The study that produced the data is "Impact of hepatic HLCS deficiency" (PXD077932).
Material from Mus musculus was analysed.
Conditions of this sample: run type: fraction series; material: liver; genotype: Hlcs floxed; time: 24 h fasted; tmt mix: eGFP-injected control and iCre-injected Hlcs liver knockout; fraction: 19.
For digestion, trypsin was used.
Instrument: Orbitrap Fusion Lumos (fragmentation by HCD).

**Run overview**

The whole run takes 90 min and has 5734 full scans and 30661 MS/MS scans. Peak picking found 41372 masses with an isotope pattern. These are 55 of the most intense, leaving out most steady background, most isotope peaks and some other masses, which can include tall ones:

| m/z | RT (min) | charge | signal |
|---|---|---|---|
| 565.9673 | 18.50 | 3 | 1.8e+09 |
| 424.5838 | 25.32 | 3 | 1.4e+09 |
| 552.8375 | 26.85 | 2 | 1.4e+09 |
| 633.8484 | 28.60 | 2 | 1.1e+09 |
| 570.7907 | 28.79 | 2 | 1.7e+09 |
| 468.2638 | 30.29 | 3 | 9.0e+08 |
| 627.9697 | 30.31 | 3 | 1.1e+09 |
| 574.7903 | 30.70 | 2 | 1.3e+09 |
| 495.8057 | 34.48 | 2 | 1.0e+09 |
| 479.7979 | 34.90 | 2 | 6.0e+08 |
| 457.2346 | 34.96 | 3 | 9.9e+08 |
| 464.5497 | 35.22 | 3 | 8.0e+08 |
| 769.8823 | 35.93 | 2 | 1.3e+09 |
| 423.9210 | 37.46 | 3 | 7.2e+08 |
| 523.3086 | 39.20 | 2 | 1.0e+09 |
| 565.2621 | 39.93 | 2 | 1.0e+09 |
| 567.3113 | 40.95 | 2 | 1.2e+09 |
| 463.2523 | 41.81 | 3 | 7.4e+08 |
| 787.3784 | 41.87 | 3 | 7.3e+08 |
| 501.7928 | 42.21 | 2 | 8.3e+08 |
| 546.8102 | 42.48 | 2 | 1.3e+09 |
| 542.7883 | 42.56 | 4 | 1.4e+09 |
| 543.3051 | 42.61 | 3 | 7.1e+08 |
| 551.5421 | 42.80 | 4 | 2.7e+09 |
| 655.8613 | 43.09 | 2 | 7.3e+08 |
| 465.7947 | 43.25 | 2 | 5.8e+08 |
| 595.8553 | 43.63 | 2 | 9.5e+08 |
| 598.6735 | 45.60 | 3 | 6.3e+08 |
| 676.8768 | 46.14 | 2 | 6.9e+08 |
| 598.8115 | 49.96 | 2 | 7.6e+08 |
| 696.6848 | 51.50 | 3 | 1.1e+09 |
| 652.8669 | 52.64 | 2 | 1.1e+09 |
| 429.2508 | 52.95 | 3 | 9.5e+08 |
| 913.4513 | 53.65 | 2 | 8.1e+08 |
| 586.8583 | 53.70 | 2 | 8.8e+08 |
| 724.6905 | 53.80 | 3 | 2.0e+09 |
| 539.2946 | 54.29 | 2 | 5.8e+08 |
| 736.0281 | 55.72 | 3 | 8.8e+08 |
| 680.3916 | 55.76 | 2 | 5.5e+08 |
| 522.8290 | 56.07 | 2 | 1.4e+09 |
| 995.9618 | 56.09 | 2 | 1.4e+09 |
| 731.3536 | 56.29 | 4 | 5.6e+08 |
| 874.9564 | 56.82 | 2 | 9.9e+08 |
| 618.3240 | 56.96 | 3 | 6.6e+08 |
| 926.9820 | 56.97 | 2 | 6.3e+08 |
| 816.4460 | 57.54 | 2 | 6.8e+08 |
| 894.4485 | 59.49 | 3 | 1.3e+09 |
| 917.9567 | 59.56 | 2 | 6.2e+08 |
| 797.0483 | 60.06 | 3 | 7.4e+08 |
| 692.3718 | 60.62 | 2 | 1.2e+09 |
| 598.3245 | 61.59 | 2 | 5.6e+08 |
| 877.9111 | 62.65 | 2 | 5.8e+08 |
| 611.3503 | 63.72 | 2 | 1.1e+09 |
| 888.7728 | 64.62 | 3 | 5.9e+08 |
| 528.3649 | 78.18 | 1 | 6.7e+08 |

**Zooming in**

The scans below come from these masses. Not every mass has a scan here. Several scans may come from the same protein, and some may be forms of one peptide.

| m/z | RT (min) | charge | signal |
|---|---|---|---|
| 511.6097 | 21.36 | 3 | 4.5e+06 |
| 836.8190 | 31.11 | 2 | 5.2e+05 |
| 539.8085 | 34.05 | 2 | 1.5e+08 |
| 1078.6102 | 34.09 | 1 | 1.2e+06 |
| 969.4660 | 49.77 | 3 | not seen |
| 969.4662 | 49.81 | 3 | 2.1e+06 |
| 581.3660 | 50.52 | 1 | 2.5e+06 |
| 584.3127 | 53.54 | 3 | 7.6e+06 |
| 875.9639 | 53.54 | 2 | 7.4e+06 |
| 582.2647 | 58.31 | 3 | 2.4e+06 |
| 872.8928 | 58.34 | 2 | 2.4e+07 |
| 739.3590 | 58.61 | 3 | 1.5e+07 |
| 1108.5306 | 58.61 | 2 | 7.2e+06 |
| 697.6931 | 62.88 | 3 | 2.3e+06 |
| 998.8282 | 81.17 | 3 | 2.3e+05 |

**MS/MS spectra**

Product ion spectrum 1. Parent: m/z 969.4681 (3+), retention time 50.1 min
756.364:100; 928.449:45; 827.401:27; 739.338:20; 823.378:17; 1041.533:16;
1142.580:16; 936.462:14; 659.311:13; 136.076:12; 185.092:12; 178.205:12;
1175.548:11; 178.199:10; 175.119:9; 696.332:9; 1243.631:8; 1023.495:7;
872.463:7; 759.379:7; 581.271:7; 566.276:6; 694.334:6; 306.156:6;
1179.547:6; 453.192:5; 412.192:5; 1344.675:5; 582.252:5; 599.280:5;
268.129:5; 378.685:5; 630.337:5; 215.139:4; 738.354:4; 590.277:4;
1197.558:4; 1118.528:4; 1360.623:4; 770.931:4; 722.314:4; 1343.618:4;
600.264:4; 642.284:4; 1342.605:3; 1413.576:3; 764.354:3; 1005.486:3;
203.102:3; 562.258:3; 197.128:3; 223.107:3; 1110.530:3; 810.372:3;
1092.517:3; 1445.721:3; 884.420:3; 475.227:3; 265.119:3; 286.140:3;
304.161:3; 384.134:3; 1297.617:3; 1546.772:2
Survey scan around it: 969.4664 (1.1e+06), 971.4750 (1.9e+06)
Top hit: PAHM(ox)LQEISSSYTTTTTITAPPSGNER
Conf.: confident, 98%
From: Acyl-CoA desaturase 1 (Scd1, P13516)
Fragment annotation:
136.076  Y immonium
175.119  y1+
185.092  PS internal
197.128  TI-H2O internal
203.102  TT internal
215.139  TI internal
265.119  YT internal
304.161  y2+
306.156  b3+
378.685  y7++
412.192  b7++
453.192  b4+
475.227  y4+
562.258  y5+
566.276  b5+
582.252  PPSGNE internal
590.277  b11-H2O++
599.280  b11++
630.337  b6-CH4SO+
642.284  y6-NH3+
659.311  y6+
694.334  b6+
738.354  y7-H2O+
739.338  y7-NH3+
756.364  y7+
759.379  b7-CH4SO+
810.372  y8-NH3+
823.378  b7+
827.401  y8+
872.463  b8-CH4SO+
928.449  y9+
936.462  b8+
1005.486  b9-H2O+
1023.495  b9+
1041.533  y10+
1092.517  b10-H2O+
1110.530  b10+
1142.580  y11+
1179.547  b11-H2O+
1197.558  b11+
1243.631  y12+
1342.605  b12-H2O+
1343.618  b12-H2O+ isotope
1344.675  y13+
1360.623  b12+
1445.721  y14+
1546.772  y15+

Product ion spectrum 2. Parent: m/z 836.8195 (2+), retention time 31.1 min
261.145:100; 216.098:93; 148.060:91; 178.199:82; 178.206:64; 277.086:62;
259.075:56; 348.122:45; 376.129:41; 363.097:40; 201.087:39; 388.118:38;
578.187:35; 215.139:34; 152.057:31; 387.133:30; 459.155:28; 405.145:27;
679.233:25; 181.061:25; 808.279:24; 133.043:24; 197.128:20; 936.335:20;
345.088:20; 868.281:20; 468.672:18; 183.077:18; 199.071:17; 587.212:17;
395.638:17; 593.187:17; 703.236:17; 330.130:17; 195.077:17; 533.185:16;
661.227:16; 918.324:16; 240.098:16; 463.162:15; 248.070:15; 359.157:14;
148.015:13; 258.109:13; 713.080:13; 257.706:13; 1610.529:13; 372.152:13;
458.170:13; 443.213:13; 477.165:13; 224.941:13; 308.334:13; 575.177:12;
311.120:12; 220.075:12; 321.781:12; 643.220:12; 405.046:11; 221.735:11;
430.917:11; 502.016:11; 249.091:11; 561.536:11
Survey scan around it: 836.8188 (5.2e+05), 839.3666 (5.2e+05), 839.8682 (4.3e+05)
Top hit: SQC(cam)SDTEQM(ox)EAELE
Conf.: confident, 99%
From: Monoacylglycerol lipase ABHD2 (Abhd2, Q9QXM0)
Fragment annotation:
133.043  C(cam) immonium
148.060  y1+
199.071  b2-NH3+
216.098  b2+
261.145  y2+
330.130  EAE internal
345.088  C(cam)SD-H2O internal
348.122  M(ox)EA internal
359.157  TEQ internal
363.097  C(cam)SD internal
376.129  b3+
387.133  EQM(ox)-H2O internal
405.145  EQM(ox) internal
443.213  y4-H2O+
463.162  b4+
477.165  M(ox)EAE internal
578.187  b5+
661.227  b6-H2O+
679.233  b6+
808.279  b7+
918.324  b8-H2O+
936.335  b8+

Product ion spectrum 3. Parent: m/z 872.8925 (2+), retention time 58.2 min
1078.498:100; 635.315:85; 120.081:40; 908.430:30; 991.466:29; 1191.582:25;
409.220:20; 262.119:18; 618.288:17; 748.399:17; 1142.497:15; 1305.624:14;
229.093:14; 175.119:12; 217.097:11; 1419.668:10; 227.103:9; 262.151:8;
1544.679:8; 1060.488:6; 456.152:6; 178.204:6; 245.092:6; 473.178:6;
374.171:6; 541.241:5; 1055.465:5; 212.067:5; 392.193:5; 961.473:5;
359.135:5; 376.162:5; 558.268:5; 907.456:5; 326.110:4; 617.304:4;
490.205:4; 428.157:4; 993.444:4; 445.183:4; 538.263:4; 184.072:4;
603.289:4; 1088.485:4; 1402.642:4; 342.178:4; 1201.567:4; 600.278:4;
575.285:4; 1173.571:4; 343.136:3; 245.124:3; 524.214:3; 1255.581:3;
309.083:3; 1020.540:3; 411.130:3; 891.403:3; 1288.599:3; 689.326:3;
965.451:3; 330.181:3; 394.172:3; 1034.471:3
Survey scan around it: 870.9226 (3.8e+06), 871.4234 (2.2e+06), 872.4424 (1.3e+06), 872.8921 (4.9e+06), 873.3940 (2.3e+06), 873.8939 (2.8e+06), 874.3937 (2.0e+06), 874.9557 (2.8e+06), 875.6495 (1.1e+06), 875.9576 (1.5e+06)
Top hit: FNNNLSM(ox)C(cam)LPEFSR
Conf.: confident, 99%
From: Kynurenine 3-monooxygenase (Kmo, Q91WN4)
Fragment annotation:
120.081  F immonium
175.119  y1+
227.103  PE internal
229.093  NN internal
245.092  b2-NH3+
245.124  y2-NH3+
262.119  b2+
262.151  y2+
342.178  NNL internal
343.136  NNN internal
359.135  b3-NH3+
374.171  PEF internal
376.162  b3+
392.193  y3-NH3+
409.220  y3+
473.178  b4-NH3+
490.205  b4+
538.263  y4+
603.289  b5+
617.304  y5-H2O+
618.288  y5-NH3+
635.315  y5+
748.399  y6+
891.403  y7-NH3+
908.430  y7+
991.466  y8-CH4SO+
1055.465  y8+
1078.498  y9-CH4SO+
1142.497  y9+
1191.582  y10-CH4SO+
1255.581  y10+
1305.624  y11-CH4SO+
1419.668  y12-CH4SO+

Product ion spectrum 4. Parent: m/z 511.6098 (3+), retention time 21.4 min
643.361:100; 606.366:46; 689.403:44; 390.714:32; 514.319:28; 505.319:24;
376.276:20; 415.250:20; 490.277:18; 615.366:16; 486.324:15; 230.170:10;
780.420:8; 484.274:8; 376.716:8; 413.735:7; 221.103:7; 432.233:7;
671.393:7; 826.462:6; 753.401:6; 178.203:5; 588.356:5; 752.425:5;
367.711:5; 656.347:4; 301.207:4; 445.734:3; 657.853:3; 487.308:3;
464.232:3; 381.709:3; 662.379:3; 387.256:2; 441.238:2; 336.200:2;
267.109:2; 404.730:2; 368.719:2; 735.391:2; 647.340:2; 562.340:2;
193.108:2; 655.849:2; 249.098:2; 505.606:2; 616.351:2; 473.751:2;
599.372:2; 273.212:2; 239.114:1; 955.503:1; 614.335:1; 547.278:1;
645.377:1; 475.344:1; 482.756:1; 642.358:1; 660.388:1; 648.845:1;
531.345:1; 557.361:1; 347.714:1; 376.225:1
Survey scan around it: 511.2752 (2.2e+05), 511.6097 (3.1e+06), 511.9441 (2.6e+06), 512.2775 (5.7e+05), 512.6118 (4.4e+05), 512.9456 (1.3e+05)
Top hit: (tmt)-ANVEHM(ox)TEK(tmt)
Conf.: confident, 99%
From: ATP-dependent 6-phosphofructokinase, liver type (Pfkl, P12382)
Fragment annotation:
230.170  intact tag
239.114  EH-CO internal
249.098  EH-H2O internal
267.109  EH internal
273.212  a1+
301.207  b1+
376.276  y1+
381.709  b5-H2O++
387.256  a2+
390.714  b5++
413.735  y5-CH4SO++
415.250  b2+
445.734  y5++
464.232  b6++
486.324  a3+
487.308  y2-H2O+
490.277  precursor-CH4SO+++
505.319  y2+
505.606  precursor-H2O+++
514.319  b3+
588.356  y3-H2O+
606.366  y3+
615.366  a4+
643.361  b4+
689.403  y4-CH4SO+
735.391  y4-H2O+
752.425  a5+
753.401  y4+
780.420  b5+
826.462  y5-CH4SO+
955.503  y6-CH4SO+

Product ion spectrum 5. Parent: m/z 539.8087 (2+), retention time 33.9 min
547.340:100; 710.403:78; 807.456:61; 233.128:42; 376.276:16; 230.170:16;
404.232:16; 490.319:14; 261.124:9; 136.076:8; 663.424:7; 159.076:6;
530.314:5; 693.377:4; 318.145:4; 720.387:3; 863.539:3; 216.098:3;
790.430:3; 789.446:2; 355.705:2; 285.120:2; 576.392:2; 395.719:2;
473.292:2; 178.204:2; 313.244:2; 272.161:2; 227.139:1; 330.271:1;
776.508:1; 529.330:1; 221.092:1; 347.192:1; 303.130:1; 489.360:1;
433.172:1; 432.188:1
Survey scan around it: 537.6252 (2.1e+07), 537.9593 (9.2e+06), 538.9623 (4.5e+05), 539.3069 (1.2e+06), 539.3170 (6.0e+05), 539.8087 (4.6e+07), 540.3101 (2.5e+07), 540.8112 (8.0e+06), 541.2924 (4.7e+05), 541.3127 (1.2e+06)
Top hit: SAIPYGNK(tmt)
Conf.: confident, 99%
From: Kynurenine 3-monooxygenase (Kmo, Q91WN4)
Fragment annotation:
136.076  Y immonium
159.076  b2+
221.092  YG internal
230.170  intact tag
233.128  PY-CO internal
261.124  PY internal
272.161  b3+
318.145  PYG internal
347.192  y4-NH3++
355.705  y4++
376.276  y1+
395.719  y5-NH3++
404.232  y5++
432.188  PYGN internal
473.292  y2-NH3+
490.319  y2+
529.330  y3-H2O+
530.314  y3-NH3+
547.340  y3+
693.377  y4-NH3+
710.403  y4+
790.430  y5-NH3+
807.456  y5+

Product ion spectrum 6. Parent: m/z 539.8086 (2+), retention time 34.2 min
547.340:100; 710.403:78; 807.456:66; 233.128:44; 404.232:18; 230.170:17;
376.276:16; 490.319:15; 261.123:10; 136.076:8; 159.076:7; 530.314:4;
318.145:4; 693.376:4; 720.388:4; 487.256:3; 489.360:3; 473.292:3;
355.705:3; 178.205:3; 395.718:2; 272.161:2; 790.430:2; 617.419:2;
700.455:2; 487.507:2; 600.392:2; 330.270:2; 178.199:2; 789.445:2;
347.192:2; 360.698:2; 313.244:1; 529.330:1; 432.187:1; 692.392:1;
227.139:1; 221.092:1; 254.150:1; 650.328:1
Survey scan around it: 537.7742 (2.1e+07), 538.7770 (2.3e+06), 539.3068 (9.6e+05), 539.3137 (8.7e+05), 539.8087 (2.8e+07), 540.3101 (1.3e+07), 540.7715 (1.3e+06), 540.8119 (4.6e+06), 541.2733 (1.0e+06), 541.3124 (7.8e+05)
Same precursor as scan 5 and at about the same time. The peaks in common include that scan's b3+, y1+, y2+, y3+, y4+, y4++, y5+ and y5++.
Top hit: SAIPYGNK(tmt)
Conf.: confident, 99%
From: Kynurenine 3-monooxygenase (Kmo, Q91WN4)
Fragment annotation:
136.076  Y immonium
159.076  b2+
221.092  YG internal
230.170  intact tag
233.128  PY-CO internal
254.150  b3-H2O+
261.123  PY internal
272.161  b3+
318.145  PYG internal
347.192  y4-NH3++
355.705  y4++
376.276  y1+
395.718  y5-NH3++
404.232  y5++
432.187  PYGN internal
473.292  y2-NH3+
490.319  y2+
529.330  y3-H2O+
530.314  y3-NH3+
547.340  y3+
692.392  y4-H2O+
693.376  y4-NH3+
710.403  y4+
790.430  y5-NH3+
807.456  y5+

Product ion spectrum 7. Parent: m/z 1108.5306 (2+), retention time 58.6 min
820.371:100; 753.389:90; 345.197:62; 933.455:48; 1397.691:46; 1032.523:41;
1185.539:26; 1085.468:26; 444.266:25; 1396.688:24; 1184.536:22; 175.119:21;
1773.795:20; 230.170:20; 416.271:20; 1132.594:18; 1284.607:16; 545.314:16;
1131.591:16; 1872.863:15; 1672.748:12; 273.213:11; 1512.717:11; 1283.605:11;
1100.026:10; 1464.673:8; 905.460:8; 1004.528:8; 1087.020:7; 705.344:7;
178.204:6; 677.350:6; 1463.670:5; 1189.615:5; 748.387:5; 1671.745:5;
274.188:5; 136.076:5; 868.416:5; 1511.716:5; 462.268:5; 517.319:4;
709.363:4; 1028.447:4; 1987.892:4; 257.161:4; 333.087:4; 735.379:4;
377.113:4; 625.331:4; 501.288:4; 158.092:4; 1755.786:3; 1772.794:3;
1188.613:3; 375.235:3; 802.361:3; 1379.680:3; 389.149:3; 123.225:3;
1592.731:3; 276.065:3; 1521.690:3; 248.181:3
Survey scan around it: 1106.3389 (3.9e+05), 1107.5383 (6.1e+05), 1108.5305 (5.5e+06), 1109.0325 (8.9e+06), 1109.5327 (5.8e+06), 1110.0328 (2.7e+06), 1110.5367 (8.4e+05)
Top hit: (tmt)-DVTC(cam)DLVVGC(cam)DGAYSTVR
Conf.: confident, 99%
From: Kynurenine 3-monooxygenase (Kmo, Q91WN4)
Fragment annotation:
136.076  Y immonium
158.092  y1-NH3+
175.119  y1+
230.170  intact tag
257.161  y2-NH3+
274.188  y2+
276.065  C(cam)D internal
333.087  GC(cam)D internal
345.197  b1+
375.235  y3+
377.113  TC(cam)D internal
389.149  C(cam)DL internal
416.271  a2+
444.266  b2+
462.268  y4+
517.319  a3+
545.314  b3+
625.331  y5+
677.350  a4+
705.344  b4+
735.379  y7-H2O+
753.389  y7+
802.361  b5-H2O+
820.371  b5+
868.416  y8+
905.460  a6+
933.455  b6+
1004.528  a7+
1028.447  y9+
1032.523  b7+
1085.468  y10+
1100.026  precursor-NH3++
1131.591  b8+
1132.594  b8+ isotope
1184.536  y11+
1185.539  y11+ isotope
1188.613  b9+
1283.605  y12+
1284.607  y12+ isotope
1396.688  y13+
1463.670  b11+
1464.673  b11+ isotope
1511.716  y14+
1671.745  y15+
1772.794  y16+

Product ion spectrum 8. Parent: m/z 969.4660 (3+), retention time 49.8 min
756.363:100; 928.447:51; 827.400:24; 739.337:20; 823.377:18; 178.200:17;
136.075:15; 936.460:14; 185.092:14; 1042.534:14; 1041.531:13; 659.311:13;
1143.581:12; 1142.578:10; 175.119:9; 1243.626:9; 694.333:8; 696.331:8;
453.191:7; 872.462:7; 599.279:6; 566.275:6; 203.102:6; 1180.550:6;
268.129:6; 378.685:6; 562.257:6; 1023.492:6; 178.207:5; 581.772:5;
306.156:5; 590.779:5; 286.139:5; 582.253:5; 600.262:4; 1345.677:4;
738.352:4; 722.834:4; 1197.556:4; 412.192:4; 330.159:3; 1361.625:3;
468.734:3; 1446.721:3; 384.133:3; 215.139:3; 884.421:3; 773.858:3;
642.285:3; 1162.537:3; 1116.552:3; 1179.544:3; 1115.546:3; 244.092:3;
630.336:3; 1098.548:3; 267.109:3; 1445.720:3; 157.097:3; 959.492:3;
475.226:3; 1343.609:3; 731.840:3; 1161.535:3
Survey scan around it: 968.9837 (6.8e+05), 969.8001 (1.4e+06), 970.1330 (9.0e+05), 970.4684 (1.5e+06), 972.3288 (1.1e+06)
Same precursor as scan 1 and at about the same time. The peaks in common include scan 1's y7+, y7++, y8+, y9+, y10+, y11+, y12+ and y14+.
Top hit: PAHM(ox)LQEISSSYTTTTTITAPPSGNER
Conf.: confident, 98%
From: Acyl-CoA desaturase 1 (Scd1, P13516)
Fragment annotation:
136.075  Y immonium
157.097  PS-CO internal
175.119  y1+
185.092  PS internal
203.102  TT internal
215.139  TI internal
244.092  NE internal
306.156  b3+
330.159  y6++
378.685  y7++
412.192  b7++
453.191  b4+
468.734  b8++
475.226  y4+
562.257  y5+
566.275  b5+
582.253  PPSGNE internal
599.279  b11++
630.336  b6-CH4SO+
642.285  y6-NH3+
659.311  y6+
694.333  b6+
738.352  y7-H2O+
739.337  y7-NH3+
756.363  y7+
823.377  b7+
827.400  y8+
872.462  b8-CH4SO+
928.447  y9+
936.460  b8+
959.492  b9-CH4SO+
1023.492  b9+
1041.531  y10+
1042.534  y10+ isotope
1115.546  b21-H2O++
1142.578  y11+
1143.581  y11+ isotope
1162.537  y22-NH3++
1179.544  b11-H2O+
1197.556  b11+
1243.626  y12+
1445.720  y14+
1446.721  y14+ isotope

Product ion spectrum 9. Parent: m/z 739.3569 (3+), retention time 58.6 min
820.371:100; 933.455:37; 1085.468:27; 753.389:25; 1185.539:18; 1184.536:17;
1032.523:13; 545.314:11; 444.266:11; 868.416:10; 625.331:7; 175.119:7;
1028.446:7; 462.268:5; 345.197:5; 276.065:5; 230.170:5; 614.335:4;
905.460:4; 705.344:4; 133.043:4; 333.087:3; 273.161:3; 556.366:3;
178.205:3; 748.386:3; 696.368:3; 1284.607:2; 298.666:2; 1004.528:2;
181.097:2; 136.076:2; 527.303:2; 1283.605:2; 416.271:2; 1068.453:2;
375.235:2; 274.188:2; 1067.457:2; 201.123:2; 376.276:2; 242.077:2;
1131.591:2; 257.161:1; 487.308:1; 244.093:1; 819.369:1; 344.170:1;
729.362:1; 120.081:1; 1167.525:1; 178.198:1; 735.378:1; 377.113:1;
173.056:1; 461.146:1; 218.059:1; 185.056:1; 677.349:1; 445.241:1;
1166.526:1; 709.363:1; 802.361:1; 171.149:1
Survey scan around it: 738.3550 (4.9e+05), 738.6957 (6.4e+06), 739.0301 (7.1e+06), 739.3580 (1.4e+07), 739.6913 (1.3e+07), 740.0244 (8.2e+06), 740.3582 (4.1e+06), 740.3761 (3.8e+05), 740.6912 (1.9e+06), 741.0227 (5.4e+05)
The same neutral mass as scan 7, at another charge and at about the same time. Recurring here: that scan's y4+, y5+, y7+, y8+, y9+, y10+, y11+ and y12+.
Top hit: (tmt)-DVTC(cam)DLVVGC(cam)DGAYSTVR
Conf.: confident, 99%
From: Kynurenine 3-monooxygenase (Kmo, Q91WN4)
Fragment annotation:
133.043  C(cam) immonium
136.076  Y immonium
173.056  DG internal
175.119  y1+
201.123  VT internal
218.059  GC(cam) internal
230.170  intact tag
244.093  DGA internal
257.161  y2-NH3+
274.188  y2+
276.065  C(cam)D internal
333.087  GC(cam)D internal
345.197  b1+
375.235  y3+
377.113  TC(cam)D internal
416.271  a2+
444.266  b2+
445.241  y4-NH3+
462.268  y4+
527.303  b3-H2O+
545.314  b3+
625.331  y5+
677.349  a4+
696.368  y6+
705.344  b4+
735.378  y7-H2O+
753.389  y7+
802.361  b5-H2O+
820.371  b5+
868.416  y8+
905.460  a6+
933.455  b6+
1004.528  a7+
1028.446  y9+
1032.523  b7+
1067.457  y10-H2O+
1068.453  y10-H2O+ isotope
1085.468  y10+
1131.591  b8+
1166.526  y11-H2O+
1167.525  y11-H2O+ isotope
1184.536  y11+
1185.539  y11+ isotope
1283.605  y12+
1284.607  y12+ isotope

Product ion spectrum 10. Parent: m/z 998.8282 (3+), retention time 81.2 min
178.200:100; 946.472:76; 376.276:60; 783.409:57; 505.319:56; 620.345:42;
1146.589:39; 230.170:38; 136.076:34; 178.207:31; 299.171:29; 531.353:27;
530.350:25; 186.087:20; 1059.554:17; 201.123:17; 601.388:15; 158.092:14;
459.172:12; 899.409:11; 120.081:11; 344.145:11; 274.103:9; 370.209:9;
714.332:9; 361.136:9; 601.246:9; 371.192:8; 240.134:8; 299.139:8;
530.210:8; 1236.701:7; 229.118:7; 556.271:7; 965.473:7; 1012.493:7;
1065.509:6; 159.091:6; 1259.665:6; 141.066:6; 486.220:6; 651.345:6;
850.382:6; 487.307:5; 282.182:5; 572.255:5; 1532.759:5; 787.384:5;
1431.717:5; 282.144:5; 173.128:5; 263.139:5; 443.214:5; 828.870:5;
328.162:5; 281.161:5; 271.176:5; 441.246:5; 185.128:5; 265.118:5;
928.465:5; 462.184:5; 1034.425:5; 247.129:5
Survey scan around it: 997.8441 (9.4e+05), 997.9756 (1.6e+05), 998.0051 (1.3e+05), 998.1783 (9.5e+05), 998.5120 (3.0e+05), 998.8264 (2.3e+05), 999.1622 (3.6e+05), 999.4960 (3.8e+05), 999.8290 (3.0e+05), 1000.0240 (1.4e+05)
Top hit: NALAADIDDIVYTSTGDISIYYDEK(tmt)
Conf.: confident, 99%
From: m-AAA protease-interacting protein 1, mitochondrial (Maip1, Q8BHE8)
Fragment annotation:
136.076  Y immonium
158.092  a2+
173.128  IS-CO internal
185.128  AL internal
186.087  b2+
201.123  IS internal
229.118  DI internal
230.170  intact tag
263.139  VY internal
265.118  YT internal
271.176  a3+
274.103  TGD internal
281.161  b3-H2O+
282.144  b3-NH3+
299.171  b3+
344.145  DID internal
361.136  STGD internal
370.209  b4+
371.192  LAAD internal
376.276  y1+
441.246  b5+
443.214  DDIV internal
459.172  DIDD internal
487.307  y2-H2O+
505.319  y2+
556.271  b6+
620.345  y3+
651.345  b7-H2O+
783.409  y4+
899.409  b9+
928.465  y5-H2O+
946.472  y5+
1012.493  b10+
1059.554  y6+
1146.589  y7+
1259.665  y8+
1431.717  y10+
1532.759  y11+

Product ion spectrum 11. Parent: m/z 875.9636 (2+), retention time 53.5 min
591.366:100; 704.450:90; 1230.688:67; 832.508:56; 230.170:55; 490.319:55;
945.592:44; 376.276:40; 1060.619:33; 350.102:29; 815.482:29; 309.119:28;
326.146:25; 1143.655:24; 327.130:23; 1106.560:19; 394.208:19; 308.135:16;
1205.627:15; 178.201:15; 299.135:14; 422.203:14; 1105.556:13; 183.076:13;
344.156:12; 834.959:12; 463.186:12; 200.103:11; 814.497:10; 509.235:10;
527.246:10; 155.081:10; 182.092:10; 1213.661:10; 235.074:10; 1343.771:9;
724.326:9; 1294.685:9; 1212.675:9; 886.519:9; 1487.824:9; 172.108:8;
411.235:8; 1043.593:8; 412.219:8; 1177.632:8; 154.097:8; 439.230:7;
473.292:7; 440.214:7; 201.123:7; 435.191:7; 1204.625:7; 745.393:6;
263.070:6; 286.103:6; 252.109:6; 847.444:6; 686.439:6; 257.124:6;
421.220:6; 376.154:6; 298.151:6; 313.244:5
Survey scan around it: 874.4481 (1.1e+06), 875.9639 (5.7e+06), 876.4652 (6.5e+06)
Top hit: QAGSISM(ox)DLQLTNK(tmt)
Conf.: confident, 99%
From: AP-1 complex subunit beta-1 (Ap1b1, O35643)
Fragment annotation:
172.108  a2+
182.092  b2-H2O+
183.076  b2-NH3+
200.103  b2+
201.123  SI internal
230.170  intact tag
235.074  SM(ox) internal
257.124  b3+
263.070  M(ox)D internal
326.146  b4-H2O+
327.130  b4-NH3+
344.156  b4+
350.102  SM(ox)D internal
376.154  M(ox)DL internal
376.276  y1+
435.191  SISM(ox) internal
439.230  b5-H2O+
440.214  b5-NH3+
463.186  ISM(ox)D internal
473.292  y2-NH3+
490.319  y2+
527.246  b6-NH3+
591.366  y3+
686.439  y4-H2O+
704.450  y4+
814.497  y5-H2O+
815.482  y5-NH3+
832.508  y5+
945.592  y6+
1043.593  y7-NH3+
1060.619  y7+
1143.655  y8-CH4SO+
1230.688  y9-CH4SO+
1294.685  y9+
1343.771  y10-CH4SO+
1487.824  y12-CH4SO+

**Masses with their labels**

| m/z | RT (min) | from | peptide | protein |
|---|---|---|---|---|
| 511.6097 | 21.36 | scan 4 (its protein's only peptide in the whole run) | (tmt)-ANVEHM(ox)TEK(tmt) | Pfkl (rests on one peptide) |
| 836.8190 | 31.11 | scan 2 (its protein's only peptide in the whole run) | SQC(cam)SDTEQM(ox)EAELE | Abhd2 (rests on one peptide) |
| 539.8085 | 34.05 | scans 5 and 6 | SAIPYGNK(tmt) | Kmo |
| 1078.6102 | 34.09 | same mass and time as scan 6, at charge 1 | SAIPYGNK(tmt) | Kmo |
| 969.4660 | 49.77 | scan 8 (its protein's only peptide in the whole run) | PAHM(ox)LQEISSSYTTTTTITAPPSGNER | Scd1 (rests on one peptide) |
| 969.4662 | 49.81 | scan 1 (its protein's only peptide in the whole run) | PAHM(ox)LQEISSSYTTTTTITAPPSGNER | Scd1 (rests on one peptide) |
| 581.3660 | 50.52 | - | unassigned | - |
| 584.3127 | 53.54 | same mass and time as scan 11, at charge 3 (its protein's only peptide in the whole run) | QAGSISM(ox)DLQLTNK(tmt) | Ap1b1 (rests on one peptide) |
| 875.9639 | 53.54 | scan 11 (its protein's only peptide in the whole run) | QAGSISM(ox)DLQLTNK(tmt) | Ap1b1 (rests on one peptide) |
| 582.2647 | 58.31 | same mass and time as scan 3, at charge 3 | FNNNLSM(ox)C(cam)LPEFSR | Kmo |
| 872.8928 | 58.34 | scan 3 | FNNNLSM(ox)C(cam)LPEFSR | Kmo |
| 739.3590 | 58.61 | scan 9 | (tmt)-DVTC(cam)DLVVGC(cam)DGAYSTVR | Kmo |
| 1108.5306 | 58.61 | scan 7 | (tmt)-DVTC(cam)DLVVGC(cam)DGAYSTVR | Kmo |
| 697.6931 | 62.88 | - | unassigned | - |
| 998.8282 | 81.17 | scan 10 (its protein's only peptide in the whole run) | NALAADIDDIVYTSTGDISIYYDEK(tmt) | Maip1 (rests on one peptide) |

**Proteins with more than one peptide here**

- Scans 3, 5, 6, 7 and 9: 3 peptides of Kynurenine 3-monooxygenase (Kmo, Q91WN4). These scans cover residues 95-102, 157-174 and 334-347 of its 479 residues.